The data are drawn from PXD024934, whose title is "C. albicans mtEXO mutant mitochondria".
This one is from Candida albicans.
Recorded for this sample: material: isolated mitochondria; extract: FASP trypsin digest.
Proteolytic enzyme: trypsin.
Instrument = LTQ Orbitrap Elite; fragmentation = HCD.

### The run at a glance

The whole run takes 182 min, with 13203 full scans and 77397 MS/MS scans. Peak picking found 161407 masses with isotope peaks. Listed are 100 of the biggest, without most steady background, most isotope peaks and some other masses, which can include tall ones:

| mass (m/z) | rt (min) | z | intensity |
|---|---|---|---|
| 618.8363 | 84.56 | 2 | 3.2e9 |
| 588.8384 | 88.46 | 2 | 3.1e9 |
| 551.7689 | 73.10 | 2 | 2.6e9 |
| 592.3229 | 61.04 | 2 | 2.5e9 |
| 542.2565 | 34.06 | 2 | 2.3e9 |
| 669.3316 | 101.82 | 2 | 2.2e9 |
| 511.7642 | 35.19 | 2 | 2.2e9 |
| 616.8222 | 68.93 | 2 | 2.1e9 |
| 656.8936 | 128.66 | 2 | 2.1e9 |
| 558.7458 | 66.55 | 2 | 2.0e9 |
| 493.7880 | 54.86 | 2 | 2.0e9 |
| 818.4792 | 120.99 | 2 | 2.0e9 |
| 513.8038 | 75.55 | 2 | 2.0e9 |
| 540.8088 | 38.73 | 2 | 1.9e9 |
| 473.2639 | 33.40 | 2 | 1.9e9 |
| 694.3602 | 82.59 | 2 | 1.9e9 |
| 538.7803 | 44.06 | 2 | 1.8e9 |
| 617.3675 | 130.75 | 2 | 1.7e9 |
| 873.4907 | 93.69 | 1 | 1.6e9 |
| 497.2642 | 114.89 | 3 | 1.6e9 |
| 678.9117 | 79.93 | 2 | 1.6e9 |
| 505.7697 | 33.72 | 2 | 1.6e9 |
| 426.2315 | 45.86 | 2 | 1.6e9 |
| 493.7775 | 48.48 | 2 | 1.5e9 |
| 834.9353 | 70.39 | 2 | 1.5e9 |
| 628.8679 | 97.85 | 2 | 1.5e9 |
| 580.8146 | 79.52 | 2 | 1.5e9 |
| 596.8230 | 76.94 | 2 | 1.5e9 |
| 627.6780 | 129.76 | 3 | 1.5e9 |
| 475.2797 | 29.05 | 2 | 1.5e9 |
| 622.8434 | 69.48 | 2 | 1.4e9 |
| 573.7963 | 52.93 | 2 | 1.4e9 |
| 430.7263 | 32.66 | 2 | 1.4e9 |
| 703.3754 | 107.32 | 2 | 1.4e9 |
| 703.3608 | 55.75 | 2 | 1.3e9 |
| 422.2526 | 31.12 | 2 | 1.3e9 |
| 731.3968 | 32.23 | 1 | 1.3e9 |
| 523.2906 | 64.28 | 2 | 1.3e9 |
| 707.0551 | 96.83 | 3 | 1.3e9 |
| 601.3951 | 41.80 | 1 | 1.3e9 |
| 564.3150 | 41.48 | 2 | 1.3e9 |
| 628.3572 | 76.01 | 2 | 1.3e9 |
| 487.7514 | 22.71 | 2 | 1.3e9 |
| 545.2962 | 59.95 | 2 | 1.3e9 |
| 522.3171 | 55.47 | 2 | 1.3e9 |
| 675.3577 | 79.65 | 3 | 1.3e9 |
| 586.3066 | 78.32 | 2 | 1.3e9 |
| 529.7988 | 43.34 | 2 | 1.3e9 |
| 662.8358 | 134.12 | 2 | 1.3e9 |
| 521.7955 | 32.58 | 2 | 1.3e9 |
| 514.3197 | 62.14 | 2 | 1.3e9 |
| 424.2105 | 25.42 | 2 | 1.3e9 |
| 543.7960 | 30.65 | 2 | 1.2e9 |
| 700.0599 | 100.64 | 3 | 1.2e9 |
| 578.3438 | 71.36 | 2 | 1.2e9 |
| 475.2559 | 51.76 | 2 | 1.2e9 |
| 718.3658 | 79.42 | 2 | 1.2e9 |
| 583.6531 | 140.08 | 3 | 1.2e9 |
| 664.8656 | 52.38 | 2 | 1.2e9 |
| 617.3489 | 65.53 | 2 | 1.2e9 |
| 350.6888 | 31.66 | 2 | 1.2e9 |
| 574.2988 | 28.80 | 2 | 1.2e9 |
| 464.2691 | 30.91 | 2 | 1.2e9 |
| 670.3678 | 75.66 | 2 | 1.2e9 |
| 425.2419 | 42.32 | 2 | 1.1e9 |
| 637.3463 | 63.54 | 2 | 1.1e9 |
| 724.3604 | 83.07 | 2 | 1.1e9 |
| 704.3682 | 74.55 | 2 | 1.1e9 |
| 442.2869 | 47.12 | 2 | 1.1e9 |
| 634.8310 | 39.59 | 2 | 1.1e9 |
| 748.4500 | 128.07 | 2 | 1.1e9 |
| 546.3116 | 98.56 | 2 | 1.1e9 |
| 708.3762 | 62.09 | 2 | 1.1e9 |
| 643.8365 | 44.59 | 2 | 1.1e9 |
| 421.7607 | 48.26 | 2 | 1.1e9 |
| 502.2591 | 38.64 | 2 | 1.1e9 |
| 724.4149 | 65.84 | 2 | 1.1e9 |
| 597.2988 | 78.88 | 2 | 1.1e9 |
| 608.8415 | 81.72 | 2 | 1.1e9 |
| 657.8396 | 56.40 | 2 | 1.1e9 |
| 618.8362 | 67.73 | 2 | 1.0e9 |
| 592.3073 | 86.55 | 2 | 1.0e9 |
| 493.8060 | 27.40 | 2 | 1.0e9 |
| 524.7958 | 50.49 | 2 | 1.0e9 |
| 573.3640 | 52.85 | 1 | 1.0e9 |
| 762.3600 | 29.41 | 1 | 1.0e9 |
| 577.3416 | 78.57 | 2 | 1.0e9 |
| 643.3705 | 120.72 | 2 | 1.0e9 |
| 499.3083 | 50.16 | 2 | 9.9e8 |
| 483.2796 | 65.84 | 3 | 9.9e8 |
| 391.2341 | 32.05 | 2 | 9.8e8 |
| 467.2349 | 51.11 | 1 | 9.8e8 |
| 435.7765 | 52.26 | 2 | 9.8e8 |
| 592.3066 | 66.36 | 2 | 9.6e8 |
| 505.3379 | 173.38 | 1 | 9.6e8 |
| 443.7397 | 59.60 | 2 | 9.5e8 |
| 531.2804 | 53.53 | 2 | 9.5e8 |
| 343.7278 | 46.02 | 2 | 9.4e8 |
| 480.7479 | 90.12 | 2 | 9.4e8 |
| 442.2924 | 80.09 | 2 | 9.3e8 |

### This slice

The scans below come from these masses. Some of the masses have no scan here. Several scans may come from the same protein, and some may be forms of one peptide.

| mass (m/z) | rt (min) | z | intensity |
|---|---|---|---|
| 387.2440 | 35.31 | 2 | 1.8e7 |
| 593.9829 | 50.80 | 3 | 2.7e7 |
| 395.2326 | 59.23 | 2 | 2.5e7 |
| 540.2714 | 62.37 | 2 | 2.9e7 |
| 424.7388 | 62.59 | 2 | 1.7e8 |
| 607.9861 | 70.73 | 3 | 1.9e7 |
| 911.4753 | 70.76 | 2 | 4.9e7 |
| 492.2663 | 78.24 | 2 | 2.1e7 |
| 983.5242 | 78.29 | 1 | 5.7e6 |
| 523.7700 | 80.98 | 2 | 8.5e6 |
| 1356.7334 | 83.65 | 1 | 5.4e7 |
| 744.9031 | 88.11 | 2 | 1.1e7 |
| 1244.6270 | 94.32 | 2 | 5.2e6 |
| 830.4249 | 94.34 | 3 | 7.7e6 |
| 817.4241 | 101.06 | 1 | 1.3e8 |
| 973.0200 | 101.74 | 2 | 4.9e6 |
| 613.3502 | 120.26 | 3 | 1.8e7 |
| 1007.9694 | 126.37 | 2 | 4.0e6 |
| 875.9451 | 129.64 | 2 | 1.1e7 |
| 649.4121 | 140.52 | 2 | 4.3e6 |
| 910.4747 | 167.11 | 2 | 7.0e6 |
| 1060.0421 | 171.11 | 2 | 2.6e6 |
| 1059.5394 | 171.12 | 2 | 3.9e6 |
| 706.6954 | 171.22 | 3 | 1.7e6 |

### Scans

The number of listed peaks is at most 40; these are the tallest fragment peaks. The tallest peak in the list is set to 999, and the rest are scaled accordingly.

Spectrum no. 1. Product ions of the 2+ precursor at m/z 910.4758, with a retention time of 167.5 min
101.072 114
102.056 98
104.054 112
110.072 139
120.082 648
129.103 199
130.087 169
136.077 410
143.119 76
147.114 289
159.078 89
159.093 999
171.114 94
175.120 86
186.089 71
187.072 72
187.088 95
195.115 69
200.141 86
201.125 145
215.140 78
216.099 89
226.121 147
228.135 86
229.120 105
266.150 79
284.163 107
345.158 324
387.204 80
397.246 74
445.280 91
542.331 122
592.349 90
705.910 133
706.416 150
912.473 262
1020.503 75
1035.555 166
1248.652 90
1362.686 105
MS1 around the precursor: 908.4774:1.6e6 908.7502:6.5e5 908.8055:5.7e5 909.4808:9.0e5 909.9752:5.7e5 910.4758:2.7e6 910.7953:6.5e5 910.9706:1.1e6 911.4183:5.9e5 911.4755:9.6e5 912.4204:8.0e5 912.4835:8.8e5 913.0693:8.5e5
Interpreted peaks:
120.082,imm(F)
129.103,y1-H2O
130.087,y1-NH3
147.114,y1
159.078,b2
159.093,imm(W)
186.089,internal NA
200.141,internal LN-CO
201.125,internal VT
228.135,internal LN
345.158,b3
445.280,y4
592.349,y5
1035.555,y9
Candidate: TGWLNNVTDNIFNAIK
Conf.: secure

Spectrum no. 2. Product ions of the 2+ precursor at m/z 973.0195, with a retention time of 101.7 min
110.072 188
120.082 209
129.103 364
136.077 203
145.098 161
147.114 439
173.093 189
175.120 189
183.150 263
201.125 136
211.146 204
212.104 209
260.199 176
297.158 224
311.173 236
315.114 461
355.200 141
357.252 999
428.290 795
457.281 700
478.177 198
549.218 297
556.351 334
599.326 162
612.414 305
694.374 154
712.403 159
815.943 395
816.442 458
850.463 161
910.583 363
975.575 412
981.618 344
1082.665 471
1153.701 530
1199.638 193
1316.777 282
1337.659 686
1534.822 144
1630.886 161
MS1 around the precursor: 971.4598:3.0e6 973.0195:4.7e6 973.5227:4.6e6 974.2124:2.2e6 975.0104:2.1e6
Interpreted peaks:
129.103,y1-H2O
136.077,imm(Y)
145.098,internal AT-CO
147.114,y1
173.093,internal AT
183.150,internal PL-CO
201.125,b2
211.146,internal PL
212.104,internal NP
260.199,y2
297.158,b3-H2O
315.114,internal PGC[+57.0215]
357.252,y3
428.290,y4
478.177,internal PGC[+57.0215]Y
549.218,internal PGC[+57.0215]YA
612.414,y6
815.943,y16 2+
816.442,y16 2+ isotope
910.583,y9
981.618,y10
1082.665,y11
1153.701,y12
1316.777,y13
1630.886,y16
Candidate: ISNPGC[+57.0215]YATAAQVAIAPLK
Conf.: secure

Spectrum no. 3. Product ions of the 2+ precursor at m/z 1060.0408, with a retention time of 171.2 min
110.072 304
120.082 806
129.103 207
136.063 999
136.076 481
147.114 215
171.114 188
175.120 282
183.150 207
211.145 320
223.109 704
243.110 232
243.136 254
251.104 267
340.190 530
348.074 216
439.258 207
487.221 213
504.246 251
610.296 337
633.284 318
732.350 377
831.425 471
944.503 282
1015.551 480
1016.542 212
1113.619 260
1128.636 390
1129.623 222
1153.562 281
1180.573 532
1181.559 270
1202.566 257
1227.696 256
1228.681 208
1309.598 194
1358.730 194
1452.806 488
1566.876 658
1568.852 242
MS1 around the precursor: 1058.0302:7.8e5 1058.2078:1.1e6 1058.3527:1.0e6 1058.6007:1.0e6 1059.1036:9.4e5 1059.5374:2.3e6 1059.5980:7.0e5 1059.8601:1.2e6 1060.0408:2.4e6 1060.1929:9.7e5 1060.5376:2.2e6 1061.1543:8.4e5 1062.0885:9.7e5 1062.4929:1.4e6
Interpreted peaks:
129.103,y1-H2O
136.076,imm(Y)
147.114,y1
183.150,internal PL-CO
211.145,internal PL
223.109,a2
243.110,internal QN
243.136,internal LE
251.104,b2
340.190,internal EPL
439.258,internal PLEV
487.221,y4-NH3
504.246,y4
633.284,y5
732.350,y6
831.425,y7
944.503,y8
1015.551,y9
1128.636,y10
1227.696,y11
1452.806,y13-NH3
1566.876,y14
Candidate: SYGDEPLEVLAIVVEQNDK selected as M+1
Conf.: secure

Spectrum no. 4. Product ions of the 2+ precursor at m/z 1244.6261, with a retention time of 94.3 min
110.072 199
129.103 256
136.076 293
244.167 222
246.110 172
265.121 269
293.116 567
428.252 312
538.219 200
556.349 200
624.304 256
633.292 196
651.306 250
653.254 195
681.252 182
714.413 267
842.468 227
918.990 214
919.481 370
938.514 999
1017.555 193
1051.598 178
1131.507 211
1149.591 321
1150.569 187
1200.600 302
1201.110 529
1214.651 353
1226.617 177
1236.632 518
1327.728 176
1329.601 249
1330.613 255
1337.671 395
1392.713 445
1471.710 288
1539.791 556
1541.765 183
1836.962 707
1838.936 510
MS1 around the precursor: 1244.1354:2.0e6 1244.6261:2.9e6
Interpreted peaks:
129.103,y1-H2O
136.076,imm(Y)
244.167,y2
246.110,internal SGT
265.121,a2
293.116,b2
428.252,y4
556.349,y5
633.292,b6-H2O
651.306,b6
714.413,y7
842.468,y9
918.990,y19 2+
1149.591,y12
1236.632,y13
1392.713,y15
1539.791,y16
1836.962,y19
Candidate: EYISGTPSIFGVSGYSGAGTKPSPK selected as M+1
Conf.: probable

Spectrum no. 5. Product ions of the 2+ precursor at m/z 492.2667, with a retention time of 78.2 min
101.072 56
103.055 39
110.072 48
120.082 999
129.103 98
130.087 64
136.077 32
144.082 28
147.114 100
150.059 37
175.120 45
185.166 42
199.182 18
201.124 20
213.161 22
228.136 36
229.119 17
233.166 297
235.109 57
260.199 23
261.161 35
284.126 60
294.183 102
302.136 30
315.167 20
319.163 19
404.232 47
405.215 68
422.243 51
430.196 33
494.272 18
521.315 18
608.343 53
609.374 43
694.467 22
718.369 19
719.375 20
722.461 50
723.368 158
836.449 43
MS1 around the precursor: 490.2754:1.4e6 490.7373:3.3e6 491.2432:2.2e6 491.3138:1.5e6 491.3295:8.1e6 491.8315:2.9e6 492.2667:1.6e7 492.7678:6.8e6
Interpreted peaks:
101.072,imm(Q)
120.082,imm(F)
129.103,y1-H2O
130.087,y1-NH3
147.114,y1
201.124,internal LD-CO
228.136,internal VQ
229.119,internal LD
233.166,a2
261.161,b2
284.126,internal DSV-H2O
294.183,y2
302.136,internal DSV
315.167,internal SVQ
404.232,y3-H2O
405.215,y3-NH3
422.243,y3
430.196,internal DSVQ
521.315,y4
608.343,y5
723.368,y6
836.449,y7
Candidate: FLDSVQFK
Conf.: secure

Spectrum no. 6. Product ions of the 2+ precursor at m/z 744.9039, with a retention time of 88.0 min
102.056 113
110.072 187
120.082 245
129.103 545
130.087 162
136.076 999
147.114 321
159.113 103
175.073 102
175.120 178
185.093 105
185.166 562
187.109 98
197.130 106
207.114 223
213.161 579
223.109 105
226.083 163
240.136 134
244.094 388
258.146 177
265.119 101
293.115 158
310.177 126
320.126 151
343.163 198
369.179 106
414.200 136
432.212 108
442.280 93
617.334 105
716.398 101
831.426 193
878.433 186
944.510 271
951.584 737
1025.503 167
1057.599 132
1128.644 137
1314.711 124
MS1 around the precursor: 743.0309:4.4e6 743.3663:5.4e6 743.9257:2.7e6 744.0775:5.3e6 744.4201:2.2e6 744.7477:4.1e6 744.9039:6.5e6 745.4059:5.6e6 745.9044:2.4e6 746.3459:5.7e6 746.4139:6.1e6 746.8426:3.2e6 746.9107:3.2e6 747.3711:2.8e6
Interpreted peaks:
129.103,y1-H2O
130.087,y1-NH3
147.114,y1
175.073,b2
244.094,b3-H2O
258.146,y2-NH3
343.163,b4-H2O
414.200,b5-H2O
432.212,b5
617.334,y5
716.398,y6
831.426,y7
944.510,y8
1057.599,y9
Candidate: SSSVAIIDVNDLQK
Conf.: secure

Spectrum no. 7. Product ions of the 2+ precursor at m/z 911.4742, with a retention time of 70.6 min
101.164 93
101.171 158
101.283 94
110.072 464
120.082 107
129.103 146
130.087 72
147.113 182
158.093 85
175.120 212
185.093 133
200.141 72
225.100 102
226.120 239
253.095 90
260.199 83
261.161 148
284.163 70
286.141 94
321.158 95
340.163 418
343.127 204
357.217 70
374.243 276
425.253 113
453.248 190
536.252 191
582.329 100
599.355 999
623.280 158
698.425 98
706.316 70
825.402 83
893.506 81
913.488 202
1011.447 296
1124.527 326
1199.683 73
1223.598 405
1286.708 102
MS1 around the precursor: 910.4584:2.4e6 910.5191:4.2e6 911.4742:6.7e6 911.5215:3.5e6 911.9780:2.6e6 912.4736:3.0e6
Interpreted peaks:
110.072,imm(H)
129.103,y1-H2O
130.087,y1-NH3
147.113,y1
185.093,b2
225.100,internal HS
226.120,internal PQ
253.095,internal DH
260.199,y2
284.163,b3
286.141,internal AVD
340.163,internal PQN
357.217,y3-NH3
374.243,y3
453.248,internal PQNI
536.252,b5
582.329,y5-NH3
599.355,y5
623.280,b6
698.425,y6
706.316,b7-H2O
1011.447,b10
1124.527,b11
1199.683,y11
1223.598,b12
1286.708,y12
Candidate: [+42.0106]-AAVDHSTTGEIVPQNIK
Conf.: secure

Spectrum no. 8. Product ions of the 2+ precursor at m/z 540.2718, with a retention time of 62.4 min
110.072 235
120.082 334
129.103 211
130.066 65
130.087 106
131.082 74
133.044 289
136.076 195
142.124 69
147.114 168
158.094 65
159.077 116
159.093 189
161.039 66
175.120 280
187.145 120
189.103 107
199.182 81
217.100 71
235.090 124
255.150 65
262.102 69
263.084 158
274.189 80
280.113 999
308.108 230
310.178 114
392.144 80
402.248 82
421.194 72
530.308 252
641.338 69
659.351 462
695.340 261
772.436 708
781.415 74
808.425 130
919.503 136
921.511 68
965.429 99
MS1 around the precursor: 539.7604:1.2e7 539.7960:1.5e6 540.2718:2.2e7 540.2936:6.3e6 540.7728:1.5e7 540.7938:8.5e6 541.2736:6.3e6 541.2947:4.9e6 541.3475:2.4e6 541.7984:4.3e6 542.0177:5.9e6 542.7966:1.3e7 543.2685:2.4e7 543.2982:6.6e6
Interpreted peaks:
120.082,imm(F)
133.044,a1
158.094,y1-NH3
175.120,y1
280.113,a2
308.108,b2
402.248,y3
421.194,b3
530.308,y4
641.338,y5-H2O
659.351,y5
772.436,y6
919.503,y7
Candidate: C[+57.0215]FLEQNLR
Conf.: secure

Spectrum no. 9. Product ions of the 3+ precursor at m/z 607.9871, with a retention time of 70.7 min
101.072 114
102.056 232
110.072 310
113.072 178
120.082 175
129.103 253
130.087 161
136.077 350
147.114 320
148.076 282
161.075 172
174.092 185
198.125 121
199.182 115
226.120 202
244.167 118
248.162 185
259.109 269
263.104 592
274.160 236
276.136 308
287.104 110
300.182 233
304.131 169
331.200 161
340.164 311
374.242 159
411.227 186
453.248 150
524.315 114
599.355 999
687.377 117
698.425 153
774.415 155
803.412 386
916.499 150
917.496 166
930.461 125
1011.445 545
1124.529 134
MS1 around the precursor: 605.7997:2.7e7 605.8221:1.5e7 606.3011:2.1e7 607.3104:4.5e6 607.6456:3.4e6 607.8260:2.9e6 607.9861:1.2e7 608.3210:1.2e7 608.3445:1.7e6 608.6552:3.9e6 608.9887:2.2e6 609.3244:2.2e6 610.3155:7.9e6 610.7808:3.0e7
Same neutral mass as scan 7, at another charge and at about the same time. Shared peaks include scan 7's b10, b11, y1, y3, y5 and y6.
Interpreted peaks:
101.072,imm(Q)
102.056,imm(E)
110.072,imm(H)
129.103,y1-H2O
130.087,y1-NH3
147.114,y1
300.182,y5 2+
340.164,internal PQN
374.242,y3
453.248,internal PQNI
599.355,y5
698.425,y6
1011.445,b10
1124.529,b11
Candidate: [+42.0106]-AAVDHSTTGEIVPQNIK
Conf.: probable

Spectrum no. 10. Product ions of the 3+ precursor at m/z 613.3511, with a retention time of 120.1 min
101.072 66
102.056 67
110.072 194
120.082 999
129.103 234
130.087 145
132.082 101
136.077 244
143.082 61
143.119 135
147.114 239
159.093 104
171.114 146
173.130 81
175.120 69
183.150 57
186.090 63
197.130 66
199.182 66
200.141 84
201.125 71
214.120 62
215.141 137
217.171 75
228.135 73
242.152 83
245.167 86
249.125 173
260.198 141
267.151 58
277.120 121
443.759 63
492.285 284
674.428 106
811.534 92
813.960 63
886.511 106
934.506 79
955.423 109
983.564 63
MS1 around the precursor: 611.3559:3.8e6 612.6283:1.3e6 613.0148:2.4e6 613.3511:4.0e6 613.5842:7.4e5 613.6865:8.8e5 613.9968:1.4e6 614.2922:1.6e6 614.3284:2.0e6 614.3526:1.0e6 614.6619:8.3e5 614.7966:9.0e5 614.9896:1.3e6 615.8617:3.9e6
Interpreted peaks: none made
Candidate: unidentified

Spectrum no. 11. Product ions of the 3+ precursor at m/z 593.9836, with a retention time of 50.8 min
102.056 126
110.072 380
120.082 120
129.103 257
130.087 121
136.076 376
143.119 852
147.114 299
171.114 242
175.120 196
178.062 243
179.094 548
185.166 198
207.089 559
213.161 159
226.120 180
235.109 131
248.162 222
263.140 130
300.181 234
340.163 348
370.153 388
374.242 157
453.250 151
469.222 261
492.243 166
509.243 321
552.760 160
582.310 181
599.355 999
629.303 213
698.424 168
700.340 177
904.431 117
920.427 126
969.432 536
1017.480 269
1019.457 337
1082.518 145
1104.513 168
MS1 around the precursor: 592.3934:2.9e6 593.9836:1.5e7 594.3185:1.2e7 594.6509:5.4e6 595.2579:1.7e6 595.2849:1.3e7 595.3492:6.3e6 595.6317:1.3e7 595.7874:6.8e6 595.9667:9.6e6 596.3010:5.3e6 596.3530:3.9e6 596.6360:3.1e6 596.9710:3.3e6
Against scan 7, the neutral mass is about 42.00 Da lighter. Recurring here: scan 7's y1, y3, y5 and y6. Moved by the same mass: that scan's b10 to 969.432, b11 to 1082.518.
Interpreted peaks:
102.056,imm(E)
110.072,imm(H)
129.103,y1-H2O
130.087,y1-NH3
147.114,y1
300.181,y5 2+
340.163,internal PQN
374.242,y3
453.250,internal PQNI
599.355,y5
698.424,y6
969.432,b10
1082.518,b11
Candidate: AAVDHSTTGEIVPQNIK
Conf.: probable

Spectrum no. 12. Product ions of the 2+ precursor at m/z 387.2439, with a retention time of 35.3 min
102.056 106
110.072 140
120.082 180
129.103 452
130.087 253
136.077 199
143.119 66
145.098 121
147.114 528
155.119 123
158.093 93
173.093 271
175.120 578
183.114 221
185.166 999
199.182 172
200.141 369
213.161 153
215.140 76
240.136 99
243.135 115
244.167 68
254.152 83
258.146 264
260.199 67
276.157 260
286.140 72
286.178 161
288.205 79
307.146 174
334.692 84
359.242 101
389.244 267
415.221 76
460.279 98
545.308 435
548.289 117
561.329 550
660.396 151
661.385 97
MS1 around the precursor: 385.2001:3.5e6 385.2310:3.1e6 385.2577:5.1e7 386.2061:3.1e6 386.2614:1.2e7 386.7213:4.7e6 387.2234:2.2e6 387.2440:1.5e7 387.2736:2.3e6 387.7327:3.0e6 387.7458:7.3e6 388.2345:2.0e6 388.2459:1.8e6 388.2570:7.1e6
Interpreted peaks:
102.056,imm(E)
129.103,y1-H2O
130.087,y1-NH3
145.098,internal TA-CO
147.114,y1
173.093,internal TA
185.166,a2
213.161,b2
215.140,internal LE-CO
243.135,internal LE
258.146,y2-H2O
276.157,y2
286.178,internal TAL
389.244,y3
415.221,internal TALE
460.279,y4
561.329,y5
660.396,y6
Candidate: LVTALEK
Conf.: probable

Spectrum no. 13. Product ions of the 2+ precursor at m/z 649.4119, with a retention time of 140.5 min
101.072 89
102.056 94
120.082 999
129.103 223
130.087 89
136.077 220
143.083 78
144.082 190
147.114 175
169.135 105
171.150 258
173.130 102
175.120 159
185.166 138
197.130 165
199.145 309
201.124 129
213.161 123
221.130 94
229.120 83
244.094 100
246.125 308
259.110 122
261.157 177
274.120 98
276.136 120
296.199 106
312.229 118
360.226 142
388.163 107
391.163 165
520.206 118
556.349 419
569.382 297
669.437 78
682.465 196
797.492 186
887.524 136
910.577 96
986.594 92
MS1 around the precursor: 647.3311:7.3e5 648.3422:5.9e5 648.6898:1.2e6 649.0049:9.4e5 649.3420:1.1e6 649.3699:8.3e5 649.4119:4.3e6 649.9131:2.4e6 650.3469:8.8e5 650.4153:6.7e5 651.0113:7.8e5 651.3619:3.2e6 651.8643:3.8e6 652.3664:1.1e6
Interpreted peaks:
129.103,y1-H2O
130.087,y1-NH3
147.114,y1
171.150,a2
199.145,b2
312.229,b3
887.524,y8
986.594,y9
Candidate: VVIVATIDNLLK
Conf.: probable

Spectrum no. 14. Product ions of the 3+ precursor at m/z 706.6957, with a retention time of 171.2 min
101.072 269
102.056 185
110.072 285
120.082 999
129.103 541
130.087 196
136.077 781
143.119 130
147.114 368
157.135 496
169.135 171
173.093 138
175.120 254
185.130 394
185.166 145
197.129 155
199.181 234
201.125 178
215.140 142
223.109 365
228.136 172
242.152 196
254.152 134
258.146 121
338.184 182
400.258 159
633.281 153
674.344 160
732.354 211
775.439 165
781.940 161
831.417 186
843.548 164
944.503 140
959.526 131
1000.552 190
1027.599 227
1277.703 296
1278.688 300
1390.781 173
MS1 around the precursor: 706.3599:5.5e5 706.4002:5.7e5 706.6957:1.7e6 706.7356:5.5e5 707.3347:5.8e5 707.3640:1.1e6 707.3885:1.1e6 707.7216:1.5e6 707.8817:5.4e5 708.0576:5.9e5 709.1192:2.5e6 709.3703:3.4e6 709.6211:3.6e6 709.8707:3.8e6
Interpreted peaks:
101.072,imm(Q)
102.056,imm(E)
129.103,y1-H2O
130.087,y1-NH3
136.077,imm(Y)
147.114,y1
223.109,a2
633.281,y5
732.354,y6
775.439,y14-NH3 2+
831.417,y7
944.503,y8
Candidate: SYGDEPLEVLAIVVEQNDK
Conf.: probable

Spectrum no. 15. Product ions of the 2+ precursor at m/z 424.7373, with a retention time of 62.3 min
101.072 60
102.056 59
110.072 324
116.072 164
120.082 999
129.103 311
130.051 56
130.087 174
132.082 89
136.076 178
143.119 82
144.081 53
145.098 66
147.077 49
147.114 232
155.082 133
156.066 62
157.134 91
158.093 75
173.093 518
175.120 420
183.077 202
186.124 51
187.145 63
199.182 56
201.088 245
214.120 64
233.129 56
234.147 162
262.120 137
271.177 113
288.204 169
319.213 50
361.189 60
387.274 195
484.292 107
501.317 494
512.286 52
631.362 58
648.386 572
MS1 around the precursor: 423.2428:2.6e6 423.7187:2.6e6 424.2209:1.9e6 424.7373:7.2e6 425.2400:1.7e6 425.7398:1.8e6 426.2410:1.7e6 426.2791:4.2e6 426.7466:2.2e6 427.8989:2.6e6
Interpreted peaks: none made
Candidate: no confident match

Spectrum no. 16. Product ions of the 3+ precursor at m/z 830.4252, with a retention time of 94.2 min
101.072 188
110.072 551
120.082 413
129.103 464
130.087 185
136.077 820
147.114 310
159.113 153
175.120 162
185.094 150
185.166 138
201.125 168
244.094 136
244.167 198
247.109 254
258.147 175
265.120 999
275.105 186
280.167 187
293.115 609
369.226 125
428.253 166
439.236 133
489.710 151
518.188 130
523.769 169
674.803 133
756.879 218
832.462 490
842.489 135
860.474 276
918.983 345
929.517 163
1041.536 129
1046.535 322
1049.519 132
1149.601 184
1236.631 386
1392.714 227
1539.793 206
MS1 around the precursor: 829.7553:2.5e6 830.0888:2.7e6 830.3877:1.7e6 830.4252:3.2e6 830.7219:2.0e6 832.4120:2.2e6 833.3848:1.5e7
Interpreted peaks:
120.082,imm(F)
129.103,y1-H2O
130.087,y1-NH3
136.077,imm(Y)
147.114,y1
185.094,internal PS
201.125,internal IS
244.167,y2
258.147,internal ISG
265.120,a2
275.105,b2-H2O
293.115,b2
428.253,y4
918.983,y19 2+
929.517,y10
1041.536,y22 2+
1149.601,y12
1236.631,y13
1392.714,y15
1539.793,y16
Candidate: EYISGTPSIFGVSGYSGAGTKPSPK selected as M+2
Conf.: secure

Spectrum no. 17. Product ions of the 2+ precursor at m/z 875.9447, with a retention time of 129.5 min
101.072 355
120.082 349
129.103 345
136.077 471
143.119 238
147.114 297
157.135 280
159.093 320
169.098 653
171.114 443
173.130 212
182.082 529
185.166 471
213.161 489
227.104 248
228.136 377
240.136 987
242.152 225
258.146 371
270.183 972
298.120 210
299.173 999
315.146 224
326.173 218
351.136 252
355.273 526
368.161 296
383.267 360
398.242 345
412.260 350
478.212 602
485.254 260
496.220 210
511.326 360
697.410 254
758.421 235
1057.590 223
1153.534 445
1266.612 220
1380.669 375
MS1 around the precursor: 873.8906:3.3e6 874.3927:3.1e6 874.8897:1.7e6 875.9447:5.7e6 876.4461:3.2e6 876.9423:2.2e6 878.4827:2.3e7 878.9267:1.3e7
Interpreted peaks:
129.103,y1-H2O
136.077,imm(Y)
147.114,y1
169.098,b2-H2O
240.136,b3-H2O
258.146,b3
299.173,internal AIN
355.273,y3-H2O
412.260,internal AINL
1153.534,y9
1266.612,y10
1380.669,y11
Candidate: VSAINLDEEYEDLLK
Conf.: probable

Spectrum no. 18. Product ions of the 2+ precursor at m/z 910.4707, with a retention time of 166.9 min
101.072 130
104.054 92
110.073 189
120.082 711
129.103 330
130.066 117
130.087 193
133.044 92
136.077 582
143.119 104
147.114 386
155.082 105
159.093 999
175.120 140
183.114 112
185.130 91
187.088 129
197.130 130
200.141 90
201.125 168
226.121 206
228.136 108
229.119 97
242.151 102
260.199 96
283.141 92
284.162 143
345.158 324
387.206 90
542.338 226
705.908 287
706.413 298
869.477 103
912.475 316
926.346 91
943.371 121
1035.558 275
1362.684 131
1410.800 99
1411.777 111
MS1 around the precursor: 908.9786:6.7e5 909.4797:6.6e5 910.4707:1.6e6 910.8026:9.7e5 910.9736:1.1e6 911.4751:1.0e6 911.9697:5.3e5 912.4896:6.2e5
The same precursor as scan 1. Shared peaks include scan 1's b3, y1 and y9.
Interpreted peaks:
120.082,imm(F)
129.103,y1-H2O
130.087,y1-NH3
147.114,y1
159.093,imm(W)
260.199,y2
345.158,b3
1035.558,y9
Candidate: TGWLNNVTDNIFNAIK
Conf.: probable

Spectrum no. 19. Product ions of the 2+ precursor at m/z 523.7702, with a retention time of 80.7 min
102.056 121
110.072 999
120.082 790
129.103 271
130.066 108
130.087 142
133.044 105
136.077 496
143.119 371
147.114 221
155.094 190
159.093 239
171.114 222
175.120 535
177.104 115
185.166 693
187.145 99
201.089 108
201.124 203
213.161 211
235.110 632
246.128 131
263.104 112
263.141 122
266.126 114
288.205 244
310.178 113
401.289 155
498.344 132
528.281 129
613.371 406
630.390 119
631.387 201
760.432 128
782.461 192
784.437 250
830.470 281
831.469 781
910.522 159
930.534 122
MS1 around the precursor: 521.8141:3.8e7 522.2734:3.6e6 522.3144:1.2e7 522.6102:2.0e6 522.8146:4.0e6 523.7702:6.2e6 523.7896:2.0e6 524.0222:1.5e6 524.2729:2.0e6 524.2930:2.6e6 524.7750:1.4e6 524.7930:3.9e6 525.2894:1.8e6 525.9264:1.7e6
Interpreted peaks:
120.082,imm(F)
175.120,y1
235.110,a2
263.104,b2
288.205,y2
401.289,y3
613.371,y5
784.437,y7
Candidate: DFGNPDLLR
Conf.: secure

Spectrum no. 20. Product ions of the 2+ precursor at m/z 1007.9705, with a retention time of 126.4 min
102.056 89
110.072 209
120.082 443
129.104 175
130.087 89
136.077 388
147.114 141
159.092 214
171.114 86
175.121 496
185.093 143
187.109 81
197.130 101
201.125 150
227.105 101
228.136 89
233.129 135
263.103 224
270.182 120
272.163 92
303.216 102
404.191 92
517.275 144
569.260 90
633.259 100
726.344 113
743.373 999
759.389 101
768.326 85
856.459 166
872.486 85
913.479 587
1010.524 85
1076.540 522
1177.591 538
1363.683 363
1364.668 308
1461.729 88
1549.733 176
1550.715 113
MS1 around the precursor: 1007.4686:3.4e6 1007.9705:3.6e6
Interpreted peaks:
102.056,imm(E)
120.082,imm(F)
136.077,imm(Y)
159.092,imm(W)
171.114,internal GL
175.121,y1
227.105,internal PE
228.136,internal LN
263.103,b2
404.191,y3
517.275,y4
569.260,internal PELND
633.259,b6-H2O
726.344,y6-NH3
743.373,y6
856.459,y7
913.479,y8
1076.540,y9
1177.591,y10
1363.683,y11
1549.733,y13
Candidate: FDTTGEWTYGLPELNDR selected as M+1
Conf.: secure

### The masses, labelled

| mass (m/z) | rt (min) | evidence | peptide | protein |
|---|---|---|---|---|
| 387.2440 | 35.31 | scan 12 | LVTALEK | ARG5,6 |
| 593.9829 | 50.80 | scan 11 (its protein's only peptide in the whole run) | AAVDHSTTGEIVPQNIK | CDC3 (rests on one peptide) |
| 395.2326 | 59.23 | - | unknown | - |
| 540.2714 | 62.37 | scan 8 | C[+57.0215]FLEQNLR | ARG5,6 |
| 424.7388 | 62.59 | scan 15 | unknown | - |
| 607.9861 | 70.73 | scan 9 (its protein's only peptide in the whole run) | [+42.0106]-AAVDHSTTGEIVPQNIK | CDC3 (rests on one peptide) |
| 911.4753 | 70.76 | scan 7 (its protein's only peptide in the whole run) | [+42.0106]-AAVDHSTTGEIVPQNIK | CDC3 (rests on one peptide) |
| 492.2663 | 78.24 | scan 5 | FLDSVQFK | ARG5,6 |
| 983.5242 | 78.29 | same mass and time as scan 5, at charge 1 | FLDSVQFK | ARG5,6 |
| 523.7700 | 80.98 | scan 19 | DFGNPDLLR | ARG5,6 |
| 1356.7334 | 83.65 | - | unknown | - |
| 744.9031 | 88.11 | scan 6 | SSSVAIIDVNDLQK | ARG5,6 |
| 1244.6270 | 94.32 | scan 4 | EYISGTPSIFGVSGYSGAGTKPSPK selected as M+1 | ARG5,6 |
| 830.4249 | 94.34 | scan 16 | EYISGTPSIFGVSGYSGAGTKPSPK selected as M+2 | ARG5,6 |
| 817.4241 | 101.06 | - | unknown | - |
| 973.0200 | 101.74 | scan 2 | ISNPGC[+57.0215]YATAAQVAIAPLK | ARG5,6 |
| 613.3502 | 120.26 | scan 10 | unknown | - |
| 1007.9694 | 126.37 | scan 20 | FDTTGEWTYGLPELNDR selected as M+1 | ARG5,6 |
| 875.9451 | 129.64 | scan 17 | VSAINLDEEYEDLLK | ARG5,6 |
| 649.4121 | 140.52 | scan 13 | VVIVATIDNLLK | ARG5,6 |
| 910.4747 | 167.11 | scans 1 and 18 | TGWLNNVTDNIFNAIK | ARG5,6 |
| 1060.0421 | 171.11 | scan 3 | SYGDEPLEVLAIVVEQNDK selected as M+1 | ARG5,6 |
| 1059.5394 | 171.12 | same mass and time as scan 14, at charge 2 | SYGDEPLEVLAIVVEQNDK | ARG5,6 |
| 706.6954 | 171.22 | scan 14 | SYGDEPLEVLAIVVEQNDK | ARG5,6 |

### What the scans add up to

- Scans 1, 2, 3, 4, 5, 6, 8, 12, 13, 14, 16, 17, 18, 19 and 20: 12 peptides of Protein ARG5,6, mitochondrial (ARG5,6, P78586). These scans cover residues 157-171, 270-284, 309-322, 348-356, 378-404, 416-431, 639-655, 664-707 and 816-827 of its 857 residues.